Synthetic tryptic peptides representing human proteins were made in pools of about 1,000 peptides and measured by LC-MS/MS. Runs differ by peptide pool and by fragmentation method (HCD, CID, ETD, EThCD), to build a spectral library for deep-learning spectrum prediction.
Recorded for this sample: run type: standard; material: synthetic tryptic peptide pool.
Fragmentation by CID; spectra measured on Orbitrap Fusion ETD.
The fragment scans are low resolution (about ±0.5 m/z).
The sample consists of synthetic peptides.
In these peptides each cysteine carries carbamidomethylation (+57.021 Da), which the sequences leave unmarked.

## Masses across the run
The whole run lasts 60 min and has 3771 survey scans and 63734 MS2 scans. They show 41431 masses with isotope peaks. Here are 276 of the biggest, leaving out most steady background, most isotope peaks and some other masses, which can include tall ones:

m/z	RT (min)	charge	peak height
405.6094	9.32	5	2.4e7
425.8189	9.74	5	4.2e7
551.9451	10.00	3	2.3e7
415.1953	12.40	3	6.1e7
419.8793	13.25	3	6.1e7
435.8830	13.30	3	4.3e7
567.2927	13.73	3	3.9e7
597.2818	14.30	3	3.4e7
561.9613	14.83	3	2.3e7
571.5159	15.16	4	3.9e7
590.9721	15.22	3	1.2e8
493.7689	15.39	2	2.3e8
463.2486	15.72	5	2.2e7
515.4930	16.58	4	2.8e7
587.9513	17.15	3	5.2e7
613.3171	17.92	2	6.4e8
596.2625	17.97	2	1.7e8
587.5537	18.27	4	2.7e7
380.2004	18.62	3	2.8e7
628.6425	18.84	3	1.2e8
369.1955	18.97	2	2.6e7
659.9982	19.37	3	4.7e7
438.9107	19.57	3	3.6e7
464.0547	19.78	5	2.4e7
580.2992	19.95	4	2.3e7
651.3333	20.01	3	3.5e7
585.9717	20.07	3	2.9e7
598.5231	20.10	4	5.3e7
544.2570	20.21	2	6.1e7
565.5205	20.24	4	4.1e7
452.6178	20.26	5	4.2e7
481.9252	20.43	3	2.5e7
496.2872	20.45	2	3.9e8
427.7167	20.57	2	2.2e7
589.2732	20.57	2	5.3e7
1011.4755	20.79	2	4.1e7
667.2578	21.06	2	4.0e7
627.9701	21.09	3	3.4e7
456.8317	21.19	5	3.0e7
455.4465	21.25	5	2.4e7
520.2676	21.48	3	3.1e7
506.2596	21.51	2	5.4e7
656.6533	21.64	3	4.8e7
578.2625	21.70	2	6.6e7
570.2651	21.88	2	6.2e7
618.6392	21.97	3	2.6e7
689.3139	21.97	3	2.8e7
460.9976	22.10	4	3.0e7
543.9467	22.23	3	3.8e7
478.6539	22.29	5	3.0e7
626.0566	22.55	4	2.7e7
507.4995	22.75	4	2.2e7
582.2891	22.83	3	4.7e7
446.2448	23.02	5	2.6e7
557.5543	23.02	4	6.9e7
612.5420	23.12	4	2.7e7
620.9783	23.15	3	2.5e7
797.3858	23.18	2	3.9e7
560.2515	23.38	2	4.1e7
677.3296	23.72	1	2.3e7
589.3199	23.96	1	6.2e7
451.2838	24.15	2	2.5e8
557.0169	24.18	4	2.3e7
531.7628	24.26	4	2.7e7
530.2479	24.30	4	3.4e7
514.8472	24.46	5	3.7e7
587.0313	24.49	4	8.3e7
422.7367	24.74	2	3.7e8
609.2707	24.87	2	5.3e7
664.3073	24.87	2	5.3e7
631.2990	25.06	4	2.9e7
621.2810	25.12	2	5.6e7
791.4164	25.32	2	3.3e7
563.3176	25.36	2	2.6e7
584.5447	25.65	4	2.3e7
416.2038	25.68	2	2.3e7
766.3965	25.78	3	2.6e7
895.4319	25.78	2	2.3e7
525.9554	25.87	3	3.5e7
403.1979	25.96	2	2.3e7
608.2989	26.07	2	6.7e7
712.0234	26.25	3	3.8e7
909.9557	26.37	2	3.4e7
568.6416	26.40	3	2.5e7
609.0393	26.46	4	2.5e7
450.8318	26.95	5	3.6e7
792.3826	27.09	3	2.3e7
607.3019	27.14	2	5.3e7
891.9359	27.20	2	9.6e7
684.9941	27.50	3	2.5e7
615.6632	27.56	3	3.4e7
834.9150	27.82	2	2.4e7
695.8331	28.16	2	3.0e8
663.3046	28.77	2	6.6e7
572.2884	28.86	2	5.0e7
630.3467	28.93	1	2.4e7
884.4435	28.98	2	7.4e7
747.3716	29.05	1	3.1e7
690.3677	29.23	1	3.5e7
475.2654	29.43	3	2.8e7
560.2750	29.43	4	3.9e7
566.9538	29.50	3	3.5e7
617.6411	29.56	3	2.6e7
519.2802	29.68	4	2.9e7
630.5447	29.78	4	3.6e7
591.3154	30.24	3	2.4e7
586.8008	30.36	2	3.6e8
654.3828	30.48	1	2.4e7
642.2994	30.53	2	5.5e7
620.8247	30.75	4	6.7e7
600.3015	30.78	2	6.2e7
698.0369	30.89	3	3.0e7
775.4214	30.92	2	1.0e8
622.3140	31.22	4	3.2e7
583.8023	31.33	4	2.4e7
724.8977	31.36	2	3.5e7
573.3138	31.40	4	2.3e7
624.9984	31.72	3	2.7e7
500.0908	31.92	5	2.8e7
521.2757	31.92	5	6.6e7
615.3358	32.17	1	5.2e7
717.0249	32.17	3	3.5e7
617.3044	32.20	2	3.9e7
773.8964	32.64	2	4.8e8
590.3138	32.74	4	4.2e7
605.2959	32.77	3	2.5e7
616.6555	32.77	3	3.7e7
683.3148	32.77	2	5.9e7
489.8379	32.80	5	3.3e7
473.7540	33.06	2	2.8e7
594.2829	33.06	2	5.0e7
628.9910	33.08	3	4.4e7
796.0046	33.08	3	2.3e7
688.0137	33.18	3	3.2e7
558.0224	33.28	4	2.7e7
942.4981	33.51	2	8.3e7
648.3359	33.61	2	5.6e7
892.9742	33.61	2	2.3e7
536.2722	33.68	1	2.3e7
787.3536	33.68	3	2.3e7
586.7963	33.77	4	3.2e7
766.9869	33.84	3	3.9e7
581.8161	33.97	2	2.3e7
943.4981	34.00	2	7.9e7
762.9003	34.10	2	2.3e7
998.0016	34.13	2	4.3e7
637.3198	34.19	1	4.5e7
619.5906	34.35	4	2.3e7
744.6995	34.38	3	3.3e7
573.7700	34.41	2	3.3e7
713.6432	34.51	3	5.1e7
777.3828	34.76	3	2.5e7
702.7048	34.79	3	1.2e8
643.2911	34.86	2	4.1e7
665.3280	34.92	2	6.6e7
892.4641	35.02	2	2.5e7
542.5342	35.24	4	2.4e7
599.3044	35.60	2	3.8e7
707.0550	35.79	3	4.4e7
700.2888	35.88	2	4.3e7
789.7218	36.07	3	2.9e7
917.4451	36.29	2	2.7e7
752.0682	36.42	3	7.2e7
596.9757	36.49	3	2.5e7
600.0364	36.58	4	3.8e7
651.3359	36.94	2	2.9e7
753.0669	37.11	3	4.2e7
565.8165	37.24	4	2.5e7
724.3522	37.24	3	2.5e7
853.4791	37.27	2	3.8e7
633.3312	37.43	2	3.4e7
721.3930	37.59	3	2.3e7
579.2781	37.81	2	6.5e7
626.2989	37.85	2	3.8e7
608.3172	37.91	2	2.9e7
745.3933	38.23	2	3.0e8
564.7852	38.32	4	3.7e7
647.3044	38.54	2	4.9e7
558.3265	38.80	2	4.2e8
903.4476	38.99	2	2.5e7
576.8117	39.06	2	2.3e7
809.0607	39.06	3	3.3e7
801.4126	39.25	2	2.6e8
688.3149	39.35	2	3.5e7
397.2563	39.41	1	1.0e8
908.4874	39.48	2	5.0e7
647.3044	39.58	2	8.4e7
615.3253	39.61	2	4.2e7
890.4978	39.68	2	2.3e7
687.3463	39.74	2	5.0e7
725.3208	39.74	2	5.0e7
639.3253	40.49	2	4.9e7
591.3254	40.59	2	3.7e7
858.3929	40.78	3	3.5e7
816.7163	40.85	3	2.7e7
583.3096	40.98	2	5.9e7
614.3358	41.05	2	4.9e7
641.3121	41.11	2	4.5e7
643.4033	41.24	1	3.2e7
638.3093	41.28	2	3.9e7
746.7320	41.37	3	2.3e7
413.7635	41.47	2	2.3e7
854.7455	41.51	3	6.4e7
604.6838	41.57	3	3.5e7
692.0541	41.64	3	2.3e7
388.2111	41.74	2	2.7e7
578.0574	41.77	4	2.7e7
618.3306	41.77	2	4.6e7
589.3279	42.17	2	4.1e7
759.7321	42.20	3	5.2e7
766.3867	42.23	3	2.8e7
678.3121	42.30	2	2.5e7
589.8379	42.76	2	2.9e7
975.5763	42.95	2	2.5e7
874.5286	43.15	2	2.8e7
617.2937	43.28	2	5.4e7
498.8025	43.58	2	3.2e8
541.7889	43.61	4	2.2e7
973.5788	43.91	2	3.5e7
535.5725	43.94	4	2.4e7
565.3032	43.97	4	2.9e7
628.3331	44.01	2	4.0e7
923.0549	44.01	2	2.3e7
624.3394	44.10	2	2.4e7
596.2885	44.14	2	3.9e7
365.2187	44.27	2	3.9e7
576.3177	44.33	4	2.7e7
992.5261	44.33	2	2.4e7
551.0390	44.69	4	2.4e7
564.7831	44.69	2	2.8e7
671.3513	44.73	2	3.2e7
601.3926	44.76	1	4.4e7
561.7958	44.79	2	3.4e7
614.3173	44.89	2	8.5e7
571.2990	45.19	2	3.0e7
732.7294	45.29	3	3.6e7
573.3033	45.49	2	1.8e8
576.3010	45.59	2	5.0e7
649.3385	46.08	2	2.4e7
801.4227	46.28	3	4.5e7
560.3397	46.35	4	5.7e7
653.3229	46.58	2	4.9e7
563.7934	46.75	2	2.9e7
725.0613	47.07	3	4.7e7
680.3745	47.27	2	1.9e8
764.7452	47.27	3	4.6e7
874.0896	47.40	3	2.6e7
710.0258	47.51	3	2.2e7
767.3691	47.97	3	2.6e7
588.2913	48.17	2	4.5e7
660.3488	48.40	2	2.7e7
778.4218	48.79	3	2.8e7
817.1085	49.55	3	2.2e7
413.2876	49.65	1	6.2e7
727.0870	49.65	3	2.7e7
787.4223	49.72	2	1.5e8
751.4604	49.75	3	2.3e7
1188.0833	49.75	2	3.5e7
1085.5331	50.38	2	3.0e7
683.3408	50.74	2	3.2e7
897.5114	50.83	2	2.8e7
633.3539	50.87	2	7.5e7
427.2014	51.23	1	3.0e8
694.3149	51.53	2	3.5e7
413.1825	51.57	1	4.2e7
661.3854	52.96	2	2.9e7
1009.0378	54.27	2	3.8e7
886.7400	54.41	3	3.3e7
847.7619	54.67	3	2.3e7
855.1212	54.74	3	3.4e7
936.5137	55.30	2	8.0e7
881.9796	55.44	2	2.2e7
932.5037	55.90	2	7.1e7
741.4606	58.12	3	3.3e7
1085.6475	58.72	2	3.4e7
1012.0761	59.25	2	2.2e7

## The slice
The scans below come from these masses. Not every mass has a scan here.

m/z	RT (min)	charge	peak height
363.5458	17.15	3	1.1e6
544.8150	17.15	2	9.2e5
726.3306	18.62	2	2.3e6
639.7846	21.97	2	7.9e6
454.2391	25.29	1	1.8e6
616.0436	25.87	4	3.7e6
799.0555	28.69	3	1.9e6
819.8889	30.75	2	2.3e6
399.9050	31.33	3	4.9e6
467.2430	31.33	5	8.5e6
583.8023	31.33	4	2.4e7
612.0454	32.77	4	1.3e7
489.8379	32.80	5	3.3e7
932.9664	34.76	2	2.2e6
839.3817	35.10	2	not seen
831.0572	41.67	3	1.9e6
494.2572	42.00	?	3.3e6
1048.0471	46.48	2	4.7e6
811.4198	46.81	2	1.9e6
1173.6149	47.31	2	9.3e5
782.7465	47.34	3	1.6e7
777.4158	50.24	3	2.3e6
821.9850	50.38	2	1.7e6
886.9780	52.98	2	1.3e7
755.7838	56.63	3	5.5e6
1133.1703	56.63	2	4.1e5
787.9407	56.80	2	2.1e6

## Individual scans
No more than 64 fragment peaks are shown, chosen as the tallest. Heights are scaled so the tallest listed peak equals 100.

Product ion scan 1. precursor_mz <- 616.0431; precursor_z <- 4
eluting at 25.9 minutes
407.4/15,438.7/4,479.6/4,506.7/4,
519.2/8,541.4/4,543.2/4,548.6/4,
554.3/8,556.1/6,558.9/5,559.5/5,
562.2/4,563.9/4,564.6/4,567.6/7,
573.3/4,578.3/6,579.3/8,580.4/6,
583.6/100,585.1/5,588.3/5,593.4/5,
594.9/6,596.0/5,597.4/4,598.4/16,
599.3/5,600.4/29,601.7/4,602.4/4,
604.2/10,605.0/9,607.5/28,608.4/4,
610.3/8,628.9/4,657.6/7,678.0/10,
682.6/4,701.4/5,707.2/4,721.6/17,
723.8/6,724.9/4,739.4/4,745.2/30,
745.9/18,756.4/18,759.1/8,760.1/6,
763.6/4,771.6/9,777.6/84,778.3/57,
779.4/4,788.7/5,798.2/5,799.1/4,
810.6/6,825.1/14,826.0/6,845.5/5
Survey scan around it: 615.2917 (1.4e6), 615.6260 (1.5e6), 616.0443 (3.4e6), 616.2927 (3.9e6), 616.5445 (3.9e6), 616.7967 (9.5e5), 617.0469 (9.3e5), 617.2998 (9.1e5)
Interpretation: M[Oxidation]PAMMAEELKKEQDTSAHLER [very low]; MPAMM[Oxidation]AEELKKEQDTSAHLER [very low]; MPAM[Oxidation]MAEELKKEQDTSAHLER [very low]
Assignments for the leading candidate:
b7 or y13 2+	778.3
y12 2+	721.6
y7 2+	407.4
b14 2+	825.1
y4	554.3
b5	578.3

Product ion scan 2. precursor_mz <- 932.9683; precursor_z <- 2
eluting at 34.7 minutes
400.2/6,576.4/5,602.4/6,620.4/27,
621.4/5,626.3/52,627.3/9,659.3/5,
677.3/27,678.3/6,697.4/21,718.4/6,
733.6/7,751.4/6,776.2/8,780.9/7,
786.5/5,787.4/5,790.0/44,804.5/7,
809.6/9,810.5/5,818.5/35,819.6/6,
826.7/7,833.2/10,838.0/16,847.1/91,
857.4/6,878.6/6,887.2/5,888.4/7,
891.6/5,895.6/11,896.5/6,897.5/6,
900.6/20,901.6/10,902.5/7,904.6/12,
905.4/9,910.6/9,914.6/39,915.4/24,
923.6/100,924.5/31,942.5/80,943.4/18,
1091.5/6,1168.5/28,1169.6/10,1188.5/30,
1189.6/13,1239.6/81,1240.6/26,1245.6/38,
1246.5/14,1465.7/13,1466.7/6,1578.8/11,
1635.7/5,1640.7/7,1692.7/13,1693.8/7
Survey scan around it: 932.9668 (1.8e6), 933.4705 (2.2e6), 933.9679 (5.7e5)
Interpretation: SHPQGLGPPAPEAPELGGPG [high]
Assignments:
y10	923.6
b18 2+	847.1
b13	1239.6
b10	942.5
y7	626.3
b16 2+	790.0
y14	1245.6
b17 2+	818.5
y13	1188.5
b12	1168.5
b6	620.4
b7	677.3
b13 M+1	1240.6
y8	697.4
b10 M+1	943.4
b18-H2O 2+	838.0
y14 M+1	1246.5
y13 M+1	1189.6
b15	1465.7
b18	1692.7
b19 2+	895.6
b16	1578.8
b12 M+1	1169.6
y7 M+1	627.3
b18 M+1	1693.8
y18	1640.7
b15 M+1	1466.7
b6-H2O	602.4
y5	400.2
b7 M+1	678.3
y12	1091.5
b6 M+1	621.4
b7-H2O	659.3
b17	1635.7

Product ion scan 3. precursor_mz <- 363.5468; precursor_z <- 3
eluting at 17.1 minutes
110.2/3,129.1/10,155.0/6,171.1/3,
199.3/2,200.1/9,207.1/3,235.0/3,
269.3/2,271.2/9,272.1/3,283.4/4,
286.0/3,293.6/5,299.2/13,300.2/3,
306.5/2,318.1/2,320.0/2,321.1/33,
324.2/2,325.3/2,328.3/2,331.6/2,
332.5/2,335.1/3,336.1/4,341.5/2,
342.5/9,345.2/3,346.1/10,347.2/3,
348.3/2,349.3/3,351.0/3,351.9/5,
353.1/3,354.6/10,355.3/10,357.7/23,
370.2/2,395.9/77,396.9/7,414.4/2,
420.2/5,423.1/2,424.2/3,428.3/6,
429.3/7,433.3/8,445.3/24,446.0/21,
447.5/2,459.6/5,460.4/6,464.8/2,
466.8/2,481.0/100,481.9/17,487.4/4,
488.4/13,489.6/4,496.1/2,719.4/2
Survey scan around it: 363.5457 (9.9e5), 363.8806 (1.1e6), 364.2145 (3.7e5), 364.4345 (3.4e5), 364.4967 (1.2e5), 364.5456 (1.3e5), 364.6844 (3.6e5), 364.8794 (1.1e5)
Interpretation: GAAVAPGHPLAK [high]
Assignments:
y10 2+	481.0
y8 2+	395.9
y10 3+	321.1
y9 2+	445.3
parent-H2O 3+	357.7
b4	299.2
b2	129.1
b3	200.1
a4	271.2
y4	428.3
b5	370.2
y7	719.4

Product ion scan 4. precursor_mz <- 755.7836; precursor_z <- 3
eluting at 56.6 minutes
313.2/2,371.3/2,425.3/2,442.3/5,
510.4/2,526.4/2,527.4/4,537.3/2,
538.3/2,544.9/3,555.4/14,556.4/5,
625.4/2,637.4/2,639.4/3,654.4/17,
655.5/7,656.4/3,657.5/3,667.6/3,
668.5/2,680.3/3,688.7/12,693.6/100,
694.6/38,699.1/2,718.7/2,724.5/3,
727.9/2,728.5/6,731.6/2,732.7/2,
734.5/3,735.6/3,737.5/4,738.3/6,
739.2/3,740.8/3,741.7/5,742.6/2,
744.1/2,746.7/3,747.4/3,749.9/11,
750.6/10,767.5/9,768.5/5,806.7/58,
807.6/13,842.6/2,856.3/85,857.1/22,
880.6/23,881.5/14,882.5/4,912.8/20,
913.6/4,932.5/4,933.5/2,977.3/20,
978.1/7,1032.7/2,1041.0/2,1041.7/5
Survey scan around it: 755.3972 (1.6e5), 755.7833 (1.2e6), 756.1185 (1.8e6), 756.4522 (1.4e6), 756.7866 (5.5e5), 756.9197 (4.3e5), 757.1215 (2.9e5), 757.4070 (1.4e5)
Interpretation: ALQEIVILPSLRPELFTGLR [high]
Assignments:
y12 2+	693.6
y15 2+	856.3
y14 2+	806.7
b8	880.6
y17 2+	977.3
y16 2+	912.8
b6	654.4
b8 M+1	881.5
b5	555.4
b7	767.5
b6 M+1	655.5
b4	442.3
b5 M+1	556.4
b7 M+1	768.5
y8	932.5
a5	527.4
b6-NH3	637.4
y8 M+1	933.5
b3	313.2

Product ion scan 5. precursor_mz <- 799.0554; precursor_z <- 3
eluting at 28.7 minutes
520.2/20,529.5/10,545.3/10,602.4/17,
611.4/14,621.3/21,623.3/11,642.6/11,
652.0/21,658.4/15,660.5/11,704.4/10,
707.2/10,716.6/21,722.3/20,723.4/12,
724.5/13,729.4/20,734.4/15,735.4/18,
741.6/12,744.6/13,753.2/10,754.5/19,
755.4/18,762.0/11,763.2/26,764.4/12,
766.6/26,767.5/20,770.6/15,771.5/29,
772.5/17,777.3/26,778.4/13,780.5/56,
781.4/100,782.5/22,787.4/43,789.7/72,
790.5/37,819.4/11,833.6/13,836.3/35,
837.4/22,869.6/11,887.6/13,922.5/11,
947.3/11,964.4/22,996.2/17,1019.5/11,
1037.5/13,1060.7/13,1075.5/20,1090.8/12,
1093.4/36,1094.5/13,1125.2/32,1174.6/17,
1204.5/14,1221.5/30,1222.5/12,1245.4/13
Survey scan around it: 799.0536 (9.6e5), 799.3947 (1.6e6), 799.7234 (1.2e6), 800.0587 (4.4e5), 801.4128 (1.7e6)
Interpretation: SKLSELAASTSVQEQNTTDEEK [high]
Assignments:
b15 2+	780.5
y9	1093.4
y7	836.3
b21 2+	1125.2
y10	1221.5
y8	964.4
b13 2+ or y11-H2O 2+	652.0
y5	621.3
b14 2+	716.6
y6	722.3
y4	520.2
b7	729.4
b11	1075.5
b19 2+	996.2
b12	1174.6
b6	658.4
y10-NH3	1204.5
y10 2+	611.4
b20 2+	1060.7
y9 M+1	1094.5
y6 M+1	723.4
y10 M+1	1222.5
y20 2+	1090.8
y8-NH3	947.3
y16 2+	869.6
b5	545.3
y12 2+	704.4

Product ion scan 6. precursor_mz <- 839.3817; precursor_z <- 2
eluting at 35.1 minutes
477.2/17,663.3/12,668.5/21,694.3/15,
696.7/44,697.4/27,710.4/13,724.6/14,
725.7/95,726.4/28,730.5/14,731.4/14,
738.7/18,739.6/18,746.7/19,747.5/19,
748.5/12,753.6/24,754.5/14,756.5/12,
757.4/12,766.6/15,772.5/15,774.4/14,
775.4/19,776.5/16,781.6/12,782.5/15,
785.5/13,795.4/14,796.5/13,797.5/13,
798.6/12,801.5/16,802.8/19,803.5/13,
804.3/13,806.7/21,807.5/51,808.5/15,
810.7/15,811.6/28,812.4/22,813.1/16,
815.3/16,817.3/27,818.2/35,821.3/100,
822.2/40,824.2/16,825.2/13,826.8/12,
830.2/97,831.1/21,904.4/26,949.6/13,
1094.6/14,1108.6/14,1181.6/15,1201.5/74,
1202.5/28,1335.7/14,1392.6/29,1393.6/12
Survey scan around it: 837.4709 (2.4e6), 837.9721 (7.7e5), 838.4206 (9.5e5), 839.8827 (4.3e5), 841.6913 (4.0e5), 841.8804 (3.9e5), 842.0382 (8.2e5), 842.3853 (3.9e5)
Interpretation: SNQM[Oxidation]PSLGALYSAEHG [fairly high]
Assignments:
parent-H2O 2+	830.2
y12	1201.5
y12 M+1	1202.5
y9	904.4
b4	477.2
b7	774.4
y6	663.3

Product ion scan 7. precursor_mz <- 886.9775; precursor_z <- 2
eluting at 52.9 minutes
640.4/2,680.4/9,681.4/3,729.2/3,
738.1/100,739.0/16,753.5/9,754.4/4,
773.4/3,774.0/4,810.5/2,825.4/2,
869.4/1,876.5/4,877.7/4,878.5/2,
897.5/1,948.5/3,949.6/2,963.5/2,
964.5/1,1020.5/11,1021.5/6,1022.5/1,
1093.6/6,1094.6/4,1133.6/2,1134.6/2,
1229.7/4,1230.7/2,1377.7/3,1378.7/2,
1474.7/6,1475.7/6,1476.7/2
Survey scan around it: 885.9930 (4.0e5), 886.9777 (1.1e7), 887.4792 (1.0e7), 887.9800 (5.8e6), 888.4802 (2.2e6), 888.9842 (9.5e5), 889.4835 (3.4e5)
Interpretation: GVAAPPFLGSPVPFGGFR [fairly high]
Assignments:
y14 2+	738.1
y10	1020.5
y6	680.4
b8	753.5
y10 M+1	1021.5
y14	1474.7
b12	1093.6
y14 M+1	1475.7
y8	876.5
b12 M+1	1094.6
b8 M+1	754.4
y6 M+1	681.4
y13	1377.7
y15 2+	773.4
y9	963.5
y13 M+1	1378.7
y11	1133.6
b9	810.5
y11 M+1	1134.6
b10	897.5
y9 M+1	964.5

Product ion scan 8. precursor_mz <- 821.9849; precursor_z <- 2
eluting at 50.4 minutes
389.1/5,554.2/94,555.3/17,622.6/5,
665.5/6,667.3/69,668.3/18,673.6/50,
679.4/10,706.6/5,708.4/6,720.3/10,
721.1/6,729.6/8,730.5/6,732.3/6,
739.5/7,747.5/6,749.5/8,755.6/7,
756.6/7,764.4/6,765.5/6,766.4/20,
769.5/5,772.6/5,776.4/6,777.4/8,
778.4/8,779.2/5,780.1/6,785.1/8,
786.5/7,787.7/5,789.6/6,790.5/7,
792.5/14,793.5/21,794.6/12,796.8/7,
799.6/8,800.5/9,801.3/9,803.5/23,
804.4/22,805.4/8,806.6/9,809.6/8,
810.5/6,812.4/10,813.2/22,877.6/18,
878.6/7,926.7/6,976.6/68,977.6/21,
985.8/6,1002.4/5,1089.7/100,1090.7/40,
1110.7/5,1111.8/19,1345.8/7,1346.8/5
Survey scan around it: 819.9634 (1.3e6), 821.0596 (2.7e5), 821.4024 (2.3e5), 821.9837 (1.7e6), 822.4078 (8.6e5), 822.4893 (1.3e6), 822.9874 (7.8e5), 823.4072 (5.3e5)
Interpretation: LAIPAAKLVVLPYQM[Oxidation] [high]
Assignments:
b11	1089.7
y4	554.2
y5	667.3
b10	976.6
y12 2+	673.6
b11 M+1	1090.7
parent-H2O 2+	813.2
b10 M+1	977.6
y6	766.4
y5 M+1	668.3
b9	877.6
y4 M+1	555.3
b8	778.4
b9 M+1	878.6
y12	1345.8
b7	665.5
y12 M+1	1346.8

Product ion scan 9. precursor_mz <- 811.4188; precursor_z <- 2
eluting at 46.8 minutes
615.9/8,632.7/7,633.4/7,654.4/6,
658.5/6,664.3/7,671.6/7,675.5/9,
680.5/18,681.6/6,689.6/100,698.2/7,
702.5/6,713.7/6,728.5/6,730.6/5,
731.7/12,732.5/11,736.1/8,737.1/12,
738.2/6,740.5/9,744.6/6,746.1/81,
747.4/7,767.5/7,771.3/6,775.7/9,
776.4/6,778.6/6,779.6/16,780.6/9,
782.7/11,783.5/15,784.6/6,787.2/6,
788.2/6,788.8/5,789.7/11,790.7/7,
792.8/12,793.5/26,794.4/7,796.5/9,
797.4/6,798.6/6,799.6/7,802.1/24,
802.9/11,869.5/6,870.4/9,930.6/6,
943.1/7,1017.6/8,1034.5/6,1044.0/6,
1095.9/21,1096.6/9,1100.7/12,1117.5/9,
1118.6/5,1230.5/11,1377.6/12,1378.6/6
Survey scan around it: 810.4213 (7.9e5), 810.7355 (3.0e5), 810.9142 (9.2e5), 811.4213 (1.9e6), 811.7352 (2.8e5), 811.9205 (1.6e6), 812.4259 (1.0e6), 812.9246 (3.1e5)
Interpretation: IFYHPETTQLM[Oxidation]IL [high]
Assignments:
b11 2+	689.6
b12 2+ or y12-H2O 2+	746.1
b11	1377.6
b10	1230.5
b9	1117.5
b7-H2O	870.4
y5	633.4
b11 M+1	1378.6
b6	787.2
b9 M+1	1118.6

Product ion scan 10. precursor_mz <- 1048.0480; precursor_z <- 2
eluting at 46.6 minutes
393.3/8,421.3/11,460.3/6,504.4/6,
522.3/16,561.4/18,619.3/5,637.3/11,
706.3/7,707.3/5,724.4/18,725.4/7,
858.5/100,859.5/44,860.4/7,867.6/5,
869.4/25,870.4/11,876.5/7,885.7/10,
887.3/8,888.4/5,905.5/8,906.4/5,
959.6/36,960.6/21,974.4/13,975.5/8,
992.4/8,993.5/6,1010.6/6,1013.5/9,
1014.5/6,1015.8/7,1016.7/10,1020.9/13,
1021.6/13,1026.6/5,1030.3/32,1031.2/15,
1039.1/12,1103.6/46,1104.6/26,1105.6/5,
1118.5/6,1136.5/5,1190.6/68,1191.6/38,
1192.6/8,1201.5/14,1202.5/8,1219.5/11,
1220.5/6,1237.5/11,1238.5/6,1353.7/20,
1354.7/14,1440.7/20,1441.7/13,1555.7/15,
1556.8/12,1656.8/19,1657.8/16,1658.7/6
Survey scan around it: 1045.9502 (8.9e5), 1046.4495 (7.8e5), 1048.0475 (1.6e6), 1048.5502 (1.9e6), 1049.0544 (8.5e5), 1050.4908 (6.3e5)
Interpretation: EPVITDSYSGSTPSITSLIK [high]
Assignments:
y8	858.5
y12	1190.6
y11	1103.6
y8 M+1	859.5
y12 M+1	1191.6
y9	959.6
y11 M+1	1104.6
y9 M+1	960.6
y13	1353.7
y14	1440.7
y16	1656.8
y5	561.4
b7-H2O	724.4
y16 M+1	1657.8
b5-H2O	522.3
y15	1555.7
y13 M+1	1354.7
b9-H2O	974.4
y14 M+1	1441.7
parent-H2O 2+	1039.1
y15 M+1	1556.8
b12	1237.5
b12-H2O	1219.5
b6-H2O	637.3
b4-H2O	421.3
y17 2+	885.7
b9	992.4
b8	905.5
b8-H2O	887.3
b9-H2O M+1	975.5
y17-H2O 2+	876.5
b7-H2O M+1	725.4
b12-H2O M+1	1220.5
b9 M+1	993.5
b12 M+1	1238.5
b11-H2O	1118.5
y4	460.3
b11	1136.5
b8 M+1	906.4

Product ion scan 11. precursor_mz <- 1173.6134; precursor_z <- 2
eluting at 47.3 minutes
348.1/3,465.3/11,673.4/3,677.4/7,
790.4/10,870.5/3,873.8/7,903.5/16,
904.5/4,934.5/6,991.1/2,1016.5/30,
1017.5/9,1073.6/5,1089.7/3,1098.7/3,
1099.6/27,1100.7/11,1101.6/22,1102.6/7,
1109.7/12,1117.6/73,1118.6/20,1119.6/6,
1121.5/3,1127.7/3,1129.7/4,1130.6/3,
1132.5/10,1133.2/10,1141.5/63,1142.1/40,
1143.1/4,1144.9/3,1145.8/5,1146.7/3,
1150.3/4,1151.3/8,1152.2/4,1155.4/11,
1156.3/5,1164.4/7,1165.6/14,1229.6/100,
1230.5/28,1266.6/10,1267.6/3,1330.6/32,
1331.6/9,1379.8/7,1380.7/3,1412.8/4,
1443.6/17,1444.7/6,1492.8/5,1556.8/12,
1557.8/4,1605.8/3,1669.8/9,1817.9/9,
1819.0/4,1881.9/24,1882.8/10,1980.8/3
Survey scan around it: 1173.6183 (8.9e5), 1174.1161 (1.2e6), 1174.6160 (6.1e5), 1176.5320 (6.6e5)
Interpretation: HLDVPDIIITPPTPTGM[Oxidation]M[Oxidation]LPR [fairly high]
Assignments:
y11	1229.6
b10	1117.6
y12	1330.6
b9	1016.5
y11 M+1	1230.5
b10-H2O	1099.6
y17	1881.9
b10 M+1	1118.6
y13	1443.6
b8	903.5
parent-NH3 2+	1165.6
y14	1556.8
b4	465.3
b10-H2O M+1	1100.7
y10	1132.5
b7	790.4
y17 M+1	1882.8
y12 M+1	1331.6
y15	1669.8
b9 M+1	1017.5
b6	677.4
y8	934.5
y13 M+1	1444.7
b14-NH3	1492.8
y14 M+1	1557.8
b8 M+1	904.5
b13	1412.8
b3-H2O	348.1
y18 2+	991.1

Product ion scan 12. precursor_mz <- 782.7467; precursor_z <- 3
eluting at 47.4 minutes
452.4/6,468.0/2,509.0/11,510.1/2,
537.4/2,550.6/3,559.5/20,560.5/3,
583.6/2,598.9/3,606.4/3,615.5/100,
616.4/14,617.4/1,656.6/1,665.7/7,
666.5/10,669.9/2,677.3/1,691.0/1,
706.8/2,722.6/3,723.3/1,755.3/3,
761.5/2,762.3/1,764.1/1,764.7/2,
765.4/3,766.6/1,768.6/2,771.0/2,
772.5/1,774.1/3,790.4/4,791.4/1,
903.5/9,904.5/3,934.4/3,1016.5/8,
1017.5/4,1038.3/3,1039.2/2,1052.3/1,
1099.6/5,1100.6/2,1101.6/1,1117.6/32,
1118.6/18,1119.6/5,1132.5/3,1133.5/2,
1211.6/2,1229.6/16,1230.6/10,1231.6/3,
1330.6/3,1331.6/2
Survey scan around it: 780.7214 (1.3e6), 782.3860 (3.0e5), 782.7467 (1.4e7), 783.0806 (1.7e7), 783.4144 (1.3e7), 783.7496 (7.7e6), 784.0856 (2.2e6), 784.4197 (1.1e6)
Same neutral mass as scan 11, in a different charge state and at about the same time. Recurring here: scan 11's b7, b8, b9, b10, y8, y10, y11 and y12.
Interpretation: HLDVPDIIITPPTPTGM[Oxidation]M[Oxidation]LPR [high]
Assignments:
y11 2+	615.5
b10	1117.6
b10 2+	559.5
b10 M+1	1118.6
y11	1229.6
b9 2+	509.0
y11 M+1	1230.6
b8	903.5
b9	1016.5
y12 2+	665.7
b8 2+	452.4
b10-H2O	1099.6
b7	790.4
y11-H2O 2+	606.4
b11-H2O 2+	598.9
b8 M+1	904.5
b14 2+	755.3
y10	1132.5
b19 2+	1038.3
y13 2+	722.6
y12	1330.6
y8	934.4
y10 M+1	1133.5
b10-H2O M+1	1100.6
y12 M+1	1331.6
b7 M+1	791.4

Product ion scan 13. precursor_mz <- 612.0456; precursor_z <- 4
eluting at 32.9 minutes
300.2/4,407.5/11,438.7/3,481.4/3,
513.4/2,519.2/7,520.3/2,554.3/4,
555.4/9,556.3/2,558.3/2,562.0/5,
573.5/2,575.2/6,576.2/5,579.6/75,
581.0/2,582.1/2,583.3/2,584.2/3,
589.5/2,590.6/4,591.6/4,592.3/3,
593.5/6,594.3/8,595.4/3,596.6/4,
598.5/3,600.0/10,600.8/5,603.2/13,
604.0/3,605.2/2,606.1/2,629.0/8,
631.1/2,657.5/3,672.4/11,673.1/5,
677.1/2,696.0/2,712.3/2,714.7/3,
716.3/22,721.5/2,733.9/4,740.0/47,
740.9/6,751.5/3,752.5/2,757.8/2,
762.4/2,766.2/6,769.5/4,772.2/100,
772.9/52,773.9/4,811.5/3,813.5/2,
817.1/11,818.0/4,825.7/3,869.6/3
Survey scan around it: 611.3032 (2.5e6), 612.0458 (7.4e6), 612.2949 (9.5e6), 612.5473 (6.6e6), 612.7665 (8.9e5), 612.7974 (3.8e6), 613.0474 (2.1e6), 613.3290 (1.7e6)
Interpretation: MPAMMAEELKKEQDTSAHLER [high]
Assignments:
y20 3+	772.2
y19 3+	740.0
y18 3+	716.3
y17 3+	672.4
y7 2+	407.5
b14 2+	817.1
y16 3+	629.0
y4	554.3
b3	300.2
y7	813.5
b7	762.4

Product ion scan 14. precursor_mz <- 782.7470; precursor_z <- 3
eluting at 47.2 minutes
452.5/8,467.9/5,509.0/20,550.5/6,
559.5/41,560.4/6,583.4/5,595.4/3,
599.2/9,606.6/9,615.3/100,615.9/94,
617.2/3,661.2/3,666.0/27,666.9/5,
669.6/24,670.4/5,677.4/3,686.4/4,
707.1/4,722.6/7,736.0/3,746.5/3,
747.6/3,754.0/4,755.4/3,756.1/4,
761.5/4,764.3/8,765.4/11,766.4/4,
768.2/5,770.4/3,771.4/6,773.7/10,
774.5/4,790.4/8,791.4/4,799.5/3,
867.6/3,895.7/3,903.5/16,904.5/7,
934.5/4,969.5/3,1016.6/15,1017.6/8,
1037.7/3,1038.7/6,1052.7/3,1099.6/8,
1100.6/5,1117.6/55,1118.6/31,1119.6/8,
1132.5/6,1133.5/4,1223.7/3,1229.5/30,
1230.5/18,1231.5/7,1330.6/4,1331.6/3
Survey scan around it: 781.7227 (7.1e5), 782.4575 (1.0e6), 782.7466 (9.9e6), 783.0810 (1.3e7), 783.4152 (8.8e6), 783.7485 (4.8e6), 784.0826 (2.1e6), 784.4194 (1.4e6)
Same precursor as scan 12 and at about the same time. Shared peaks include scan 12's b14 2+, y8, y10, y11, y11 2+, y12, y12 2+ and y13 2+.
Interpretation: HLDVPDIIITPPTPTGM[Oxidation]M[Oxidation]LPR [high]
Assignments:
y11 2+	615.3
b10	1117.6
b10 2+	559.5
b10 M+1	1118.6
y11	1229.5
y12 2+	666.0
b9 2+	509.0
y11 M+1	1230.5
b8	903.5
b9	1016.6
y11-H2O 2+	606.6
b9 M+1	1017.6
b7	790.4
b10-H2O	1099.6
y13 2+	722.6
b8 M+1	904.5
y10	1132.5
b10-H2O M+1	1100.6
y8	934.5
y10 M+1	1133.5
y12	1330.6
b7 M+1	791.4
b13 2+	707.1
y12 M+1	1331.6
b14 2+	755.4
b6	677.4

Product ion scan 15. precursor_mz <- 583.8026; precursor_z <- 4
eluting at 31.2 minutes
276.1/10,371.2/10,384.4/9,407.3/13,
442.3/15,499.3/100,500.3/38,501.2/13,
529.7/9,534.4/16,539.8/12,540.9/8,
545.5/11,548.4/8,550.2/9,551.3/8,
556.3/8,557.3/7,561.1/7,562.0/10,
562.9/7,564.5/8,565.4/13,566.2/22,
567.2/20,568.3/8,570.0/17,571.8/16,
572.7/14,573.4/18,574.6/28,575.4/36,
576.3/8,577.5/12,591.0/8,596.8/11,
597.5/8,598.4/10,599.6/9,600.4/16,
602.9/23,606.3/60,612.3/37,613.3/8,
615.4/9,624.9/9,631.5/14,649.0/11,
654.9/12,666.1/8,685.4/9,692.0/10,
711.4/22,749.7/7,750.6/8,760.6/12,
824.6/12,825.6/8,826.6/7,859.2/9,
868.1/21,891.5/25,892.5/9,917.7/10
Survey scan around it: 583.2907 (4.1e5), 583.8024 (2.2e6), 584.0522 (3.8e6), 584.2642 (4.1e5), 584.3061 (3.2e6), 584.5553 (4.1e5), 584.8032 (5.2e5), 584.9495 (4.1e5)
Interpretation: TVHYNPTSTKHFSFSVGAVPR [high]
Assignments:
y5	499.3
y5 M+1	500.3
b16 3+	612.3
b15 2+	868.1
y4	442.3
b10 2+	565.4
b7 2+	407.3
b14 2+	824.6
y14 2+	760.6
b16 2+	917.7
y6	598.4
y3	371.2
b5	615.4
y7	685.4

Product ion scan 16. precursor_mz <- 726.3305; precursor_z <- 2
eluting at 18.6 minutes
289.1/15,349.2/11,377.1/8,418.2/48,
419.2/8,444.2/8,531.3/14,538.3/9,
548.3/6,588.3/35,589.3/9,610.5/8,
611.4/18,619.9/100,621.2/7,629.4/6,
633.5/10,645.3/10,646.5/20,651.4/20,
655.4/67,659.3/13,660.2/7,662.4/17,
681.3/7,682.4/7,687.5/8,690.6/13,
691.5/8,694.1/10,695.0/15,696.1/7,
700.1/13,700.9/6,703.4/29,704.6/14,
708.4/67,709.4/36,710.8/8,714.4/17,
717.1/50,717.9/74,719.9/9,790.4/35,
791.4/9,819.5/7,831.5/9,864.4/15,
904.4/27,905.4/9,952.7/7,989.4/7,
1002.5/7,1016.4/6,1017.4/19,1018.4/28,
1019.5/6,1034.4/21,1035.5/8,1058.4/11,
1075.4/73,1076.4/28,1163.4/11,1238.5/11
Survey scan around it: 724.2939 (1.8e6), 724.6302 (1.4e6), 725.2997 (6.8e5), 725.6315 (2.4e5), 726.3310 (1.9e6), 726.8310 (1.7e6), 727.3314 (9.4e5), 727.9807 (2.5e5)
Interpretation: AAAYGNNSDGIENR [high]
Assignments:
y11 2+	619.9
y10	1075.4
y12 2+	655.4
parent-H2O 2+	717.1
y3	418.2
y5	588.3
y7	790.4
y6	703.4
y10 M+1	1076.4
y9	1018.4
y8	904.4
b11	1034.4
b11-NH3	1017.4
b7	662.4
y2	289.1
b9	864.4
y4	531.3
y6 M+1	704.6
a4	349.2
y10-NH3	1058.4
b12	1163.4
y11	1238.5
b7-NH3	645.3
y8 M+1	905.4
y5 M+1	589.3
y7 M+1	791.4
y10 2+	538.3
y3 M+1	419.2
b11 M+1	1035.5
b4	377.1
y9 M+1	1019.5
b6	548.3
b11-H2O	1016.4

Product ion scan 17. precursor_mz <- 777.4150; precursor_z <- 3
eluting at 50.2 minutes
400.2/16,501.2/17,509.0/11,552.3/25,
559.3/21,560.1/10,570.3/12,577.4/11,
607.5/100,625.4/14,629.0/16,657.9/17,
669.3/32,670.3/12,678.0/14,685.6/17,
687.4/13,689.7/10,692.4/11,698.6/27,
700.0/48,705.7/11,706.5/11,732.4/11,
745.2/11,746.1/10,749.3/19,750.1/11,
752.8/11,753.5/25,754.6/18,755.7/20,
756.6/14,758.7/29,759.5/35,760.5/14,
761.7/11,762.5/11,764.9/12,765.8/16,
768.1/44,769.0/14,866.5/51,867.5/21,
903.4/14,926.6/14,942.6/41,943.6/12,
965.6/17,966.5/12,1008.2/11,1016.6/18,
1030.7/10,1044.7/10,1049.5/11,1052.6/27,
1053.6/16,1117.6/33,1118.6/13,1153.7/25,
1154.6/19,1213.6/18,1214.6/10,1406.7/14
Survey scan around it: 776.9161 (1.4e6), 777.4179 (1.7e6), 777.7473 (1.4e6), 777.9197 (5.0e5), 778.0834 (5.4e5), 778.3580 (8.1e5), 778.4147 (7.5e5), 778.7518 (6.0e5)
Interpretation: HLDVPDIIITPPTPTGM[Oxidation]MLPR [low]; HLDVPDIIITPPTPTGMM[Oxidation]LPR [low]
Assignments for the leading candidate:
y11 2+	607.5
b10	1117.6
b10 2+ or y10 2+	559.3
b14 2+	755.7
y11	1213.6
b9	1016.6
y12 2+	657.9
b8	903.4
b10 M+1	1118.6
b9 2+	509.0

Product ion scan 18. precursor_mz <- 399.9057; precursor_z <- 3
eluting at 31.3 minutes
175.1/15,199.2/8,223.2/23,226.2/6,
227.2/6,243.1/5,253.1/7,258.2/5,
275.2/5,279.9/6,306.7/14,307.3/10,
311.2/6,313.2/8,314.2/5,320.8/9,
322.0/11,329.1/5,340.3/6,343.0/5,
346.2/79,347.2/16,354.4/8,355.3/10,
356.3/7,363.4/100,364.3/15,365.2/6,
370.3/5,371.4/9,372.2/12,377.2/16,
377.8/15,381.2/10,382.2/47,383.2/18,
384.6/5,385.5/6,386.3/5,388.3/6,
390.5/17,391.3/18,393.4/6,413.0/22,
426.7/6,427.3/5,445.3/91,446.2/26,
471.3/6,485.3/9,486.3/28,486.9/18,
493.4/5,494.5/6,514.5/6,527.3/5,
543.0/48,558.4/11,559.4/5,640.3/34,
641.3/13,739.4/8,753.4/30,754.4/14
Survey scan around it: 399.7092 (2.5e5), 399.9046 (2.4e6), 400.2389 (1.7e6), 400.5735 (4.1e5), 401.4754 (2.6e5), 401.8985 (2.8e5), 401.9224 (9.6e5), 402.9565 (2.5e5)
Interpretation: IIHEFLVAQK [high]
Assignments:
y4	445.3
y3	346.2
y9 2+	543.0
b5	640.3
b6	753.4
y8 2+	486.3
y4 M+1	446.2
y4 2+	223.2
b6 2+	377.2
b6 M+1	754.4
b5 M+1	641.3
y5	558.4
b5 2+	320.8
a2	199.2
y5 2+	279.9
y2	275.2
b4	493.4
y5 M+1	559.4
y2-NH3	258.2

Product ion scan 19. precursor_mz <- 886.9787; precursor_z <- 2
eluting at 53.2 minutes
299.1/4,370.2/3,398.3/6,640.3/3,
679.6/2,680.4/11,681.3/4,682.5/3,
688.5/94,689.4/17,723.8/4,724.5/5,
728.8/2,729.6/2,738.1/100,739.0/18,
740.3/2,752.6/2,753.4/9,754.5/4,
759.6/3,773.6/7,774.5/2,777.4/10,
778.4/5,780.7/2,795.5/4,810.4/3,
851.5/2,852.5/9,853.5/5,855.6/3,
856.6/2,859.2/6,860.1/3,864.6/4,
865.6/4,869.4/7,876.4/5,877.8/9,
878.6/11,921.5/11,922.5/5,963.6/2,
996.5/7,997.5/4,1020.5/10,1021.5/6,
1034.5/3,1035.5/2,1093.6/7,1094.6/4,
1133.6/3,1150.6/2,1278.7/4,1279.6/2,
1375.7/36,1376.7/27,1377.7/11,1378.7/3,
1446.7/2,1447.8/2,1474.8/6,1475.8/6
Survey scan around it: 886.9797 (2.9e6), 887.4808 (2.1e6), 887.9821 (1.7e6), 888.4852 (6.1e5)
The same precursor as scan 7 and at about the same time. Recurring here: scan 7's y6, y8, y9, y10, y11, y13, y14 and y14 2+.
Interpretation: GVAAPPFLGSPVPFGGFR [fairly high]
Assignments:
y14 2+	738.1
y6	680.4
y13	1377.7
y10	1020.5
b8	753.4
parent-H2O 2+	877.8
b12	1093.6
y14 M+1	1475.8
y10 M+1	1021.5
y14	1474.8
y8	876.4
b8 M+1	754.5
b12 M+1	1094.6
y6 M+1	681.3
b4	299.1
y13 M+1	1378.7
y11	1133.6
b9	810.4
b7	640.3
y9	963.6

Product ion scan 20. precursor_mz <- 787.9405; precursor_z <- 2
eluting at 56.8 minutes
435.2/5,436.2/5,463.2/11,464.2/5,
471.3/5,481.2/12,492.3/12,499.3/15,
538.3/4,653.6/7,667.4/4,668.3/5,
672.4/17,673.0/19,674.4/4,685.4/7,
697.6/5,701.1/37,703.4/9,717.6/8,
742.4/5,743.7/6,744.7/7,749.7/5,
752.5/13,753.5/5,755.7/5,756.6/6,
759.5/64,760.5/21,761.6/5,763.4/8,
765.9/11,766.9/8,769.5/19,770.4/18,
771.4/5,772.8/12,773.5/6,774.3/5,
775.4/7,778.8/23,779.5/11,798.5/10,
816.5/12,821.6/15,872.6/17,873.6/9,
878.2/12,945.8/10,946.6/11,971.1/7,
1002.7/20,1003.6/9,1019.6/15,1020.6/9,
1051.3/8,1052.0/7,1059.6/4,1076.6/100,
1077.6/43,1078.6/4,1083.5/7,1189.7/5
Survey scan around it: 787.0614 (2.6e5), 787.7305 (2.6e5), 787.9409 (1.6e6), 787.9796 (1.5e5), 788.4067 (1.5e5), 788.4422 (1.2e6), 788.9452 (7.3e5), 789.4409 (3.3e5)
Interpretation: SAQVLGFLRSWTPL [high]
Assignments:
y9	1076.6
y6	759.5
y9 M+1	1077.6
parent-H2O 2+	778.8
y6 M+1	760.5
y7	872.6
y8	1019.6
b5	499.3
b5-H2O	481.2
b8	816.5
b8-H2O	798.5
y7 M+1	873.6
y8 M+1	1020.6
b7	703.4
b7-H2O	685.4
y6-NH3	742.4
a5	471.3
y10	1189.7
b6-H2O	538.3

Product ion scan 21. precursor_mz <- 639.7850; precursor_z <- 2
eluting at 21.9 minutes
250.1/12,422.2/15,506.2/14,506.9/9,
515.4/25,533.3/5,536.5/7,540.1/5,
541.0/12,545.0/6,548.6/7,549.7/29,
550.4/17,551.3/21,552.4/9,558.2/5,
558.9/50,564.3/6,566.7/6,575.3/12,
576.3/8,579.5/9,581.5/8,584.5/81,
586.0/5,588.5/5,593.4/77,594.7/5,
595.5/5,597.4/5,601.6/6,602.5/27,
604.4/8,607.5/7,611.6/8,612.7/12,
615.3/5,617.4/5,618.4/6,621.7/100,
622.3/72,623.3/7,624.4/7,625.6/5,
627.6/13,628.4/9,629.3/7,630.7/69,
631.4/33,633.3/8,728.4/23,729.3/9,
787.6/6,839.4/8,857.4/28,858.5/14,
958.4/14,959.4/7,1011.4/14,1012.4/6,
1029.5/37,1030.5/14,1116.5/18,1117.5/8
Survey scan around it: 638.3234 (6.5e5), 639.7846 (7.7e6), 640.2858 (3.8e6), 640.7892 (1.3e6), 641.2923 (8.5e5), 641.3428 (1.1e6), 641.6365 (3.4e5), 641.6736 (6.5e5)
Interpretation: NTHEFVETASSG [high]
Assignments:
parent-H2O 2+	630.7
b10 2+	558.9
b9	1029.5
b7	857.4
b11 2+	602.5
b9 2+	515.4
b6	728.4
y6	551.3
b10	1116.5
y5	422.2
b8	958.4
b9 M+1	1030.5
b7 M+1	858.5
b9-H2O	1011.4
y3	250.1
b6 M+1	729.3
y6 M+1	552.4
b7-H2O	839.4
b10 M+1	1117.5
b5	629.3
b8 M+1	959.4
y6-H2O	533.3

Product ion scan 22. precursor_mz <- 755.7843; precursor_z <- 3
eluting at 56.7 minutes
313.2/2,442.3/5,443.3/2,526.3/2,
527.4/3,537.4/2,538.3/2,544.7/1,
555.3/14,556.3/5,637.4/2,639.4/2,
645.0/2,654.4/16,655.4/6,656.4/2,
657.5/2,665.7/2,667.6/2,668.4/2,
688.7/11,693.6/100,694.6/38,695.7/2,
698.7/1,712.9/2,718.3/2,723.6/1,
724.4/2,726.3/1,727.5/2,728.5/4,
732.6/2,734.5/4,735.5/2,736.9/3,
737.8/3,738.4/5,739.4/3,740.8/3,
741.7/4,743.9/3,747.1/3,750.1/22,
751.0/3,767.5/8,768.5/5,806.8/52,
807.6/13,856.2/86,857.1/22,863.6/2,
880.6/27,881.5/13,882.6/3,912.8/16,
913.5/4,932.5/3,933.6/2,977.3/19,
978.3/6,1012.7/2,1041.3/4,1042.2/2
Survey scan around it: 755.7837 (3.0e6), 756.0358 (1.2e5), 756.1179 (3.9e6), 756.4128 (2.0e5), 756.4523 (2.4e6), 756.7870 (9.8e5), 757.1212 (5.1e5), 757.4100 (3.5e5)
The same precursor as scan 4 and at about the same time. Recurring here: that scan's b7, b8, y8, y12 2+, y14 2+, y15 2+, y16 2+ and y17 2+.
Interpretation: ALQEIVILPSLRPELFTGLR [high]
Assignments:
y12 2+	693.6
y15 2+	856.2
y14 2+	806.8
b8	880.6
y17 2+	977.3
b6	654.4
y16 2+	912.8
b5	555.3
b8 M+1	881.5
b7	767.5
b6 M+1	655.4
b4	442.3
b5 M+1	556.3
b7 M+1	768.5
y18 2+	1041.3
a5	527.4
y8	932.5
b6-NH3	637.4
b4 M+1	443.3
y8 M+1	933.6

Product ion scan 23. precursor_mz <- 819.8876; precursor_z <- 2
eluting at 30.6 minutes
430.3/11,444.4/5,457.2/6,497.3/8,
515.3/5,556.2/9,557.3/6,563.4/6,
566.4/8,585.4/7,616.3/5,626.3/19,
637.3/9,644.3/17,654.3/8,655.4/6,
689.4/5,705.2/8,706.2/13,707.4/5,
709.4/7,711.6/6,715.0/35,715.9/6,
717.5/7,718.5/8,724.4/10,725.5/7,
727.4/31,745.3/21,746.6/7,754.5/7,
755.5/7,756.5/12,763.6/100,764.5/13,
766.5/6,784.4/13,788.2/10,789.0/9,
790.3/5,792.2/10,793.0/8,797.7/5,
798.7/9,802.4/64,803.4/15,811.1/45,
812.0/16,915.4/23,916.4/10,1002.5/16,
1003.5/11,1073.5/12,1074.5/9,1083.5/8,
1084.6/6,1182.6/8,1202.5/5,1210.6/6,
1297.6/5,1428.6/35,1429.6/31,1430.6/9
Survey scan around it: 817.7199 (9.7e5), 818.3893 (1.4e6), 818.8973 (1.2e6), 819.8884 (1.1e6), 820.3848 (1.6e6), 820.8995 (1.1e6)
Interpretation: LPPEEASPYVVDHGE [high]
Assignments:
y14 2+	763.6
parent-H2O 2+	811.1
y13 2+	715.0
y13	1428.6
y13 M+1	1429.6
y8	915.4
y9	1002.5
y10	1073.5
y9 M+1	1003.5
b7	724.4
y8 M+1	916.4
y5	556.2
b6	637.3
y10 M+1	1074.5
b11	1182.6
b5	566.4
b10	1083.5
y4	457.2
b10 M+1	1084.6
y11	1202.5
b12	1297.6

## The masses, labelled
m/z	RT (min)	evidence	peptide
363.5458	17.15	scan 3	GAAVAPGHPLAK
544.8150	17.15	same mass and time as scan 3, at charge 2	GAAVAPGHPLAK
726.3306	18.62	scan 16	AAAYGNNSDGIENR
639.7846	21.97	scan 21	NTHEFVETASSG
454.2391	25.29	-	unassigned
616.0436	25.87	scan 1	M[Oxidation]PAMMAEELKKEQDTSAHLER (site uncertain)
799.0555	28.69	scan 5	SKLSELAASTSVQEQNTTDEEK
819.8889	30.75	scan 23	LPPEEASPYVVDHGE
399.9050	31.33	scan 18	IIHEFLVAQK
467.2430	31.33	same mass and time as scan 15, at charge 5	TVHYNPTSTKHFSFSVGAVPR
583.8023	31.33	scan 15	TVHYNPTSTKHFSFSVGAVPR
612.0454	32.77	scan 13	MPAMMAEELKKEQDTSAHLER
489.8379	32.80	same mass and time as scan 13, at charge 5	MPAMMAEELKKEQDTSAHLER
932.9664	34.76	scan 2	SHPQGLGPPAPEAPELGGPG
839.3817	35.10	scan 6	SNQM[Oxidation]PSLGALYSAEHG
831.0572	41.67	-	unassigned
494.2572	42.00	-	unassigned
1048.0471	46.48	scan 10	EPVITDSYSGSTPSITSLIK
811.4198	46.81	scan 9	IFYHPETTQLM[Oxidation]IL
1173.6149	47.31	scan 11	HLDVPDIIITPPTPTGM[Oxidation]M[Oxidation]LPR
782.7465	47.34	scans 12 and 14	HLDVPDIIITPPTPTGM[Oxidation]M[Oxidation]LPR
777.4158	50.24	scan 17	HLDVPDIIITPPTPTGM[Oxidation]MLPR (site uncertain)
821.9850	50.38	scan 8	LAIPAAKLVVLPYQM[Oxidation]
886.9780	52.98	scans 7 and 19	GVAAPPFLGSPVPFGGFR
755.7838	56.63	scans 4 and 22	ALQEIVILPSLRPELFTGLR
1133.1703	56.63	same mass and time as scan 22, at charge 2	ALQEIVILPSLRPELFTGLR
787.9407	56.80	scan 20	SAQVLGFLRSWTPL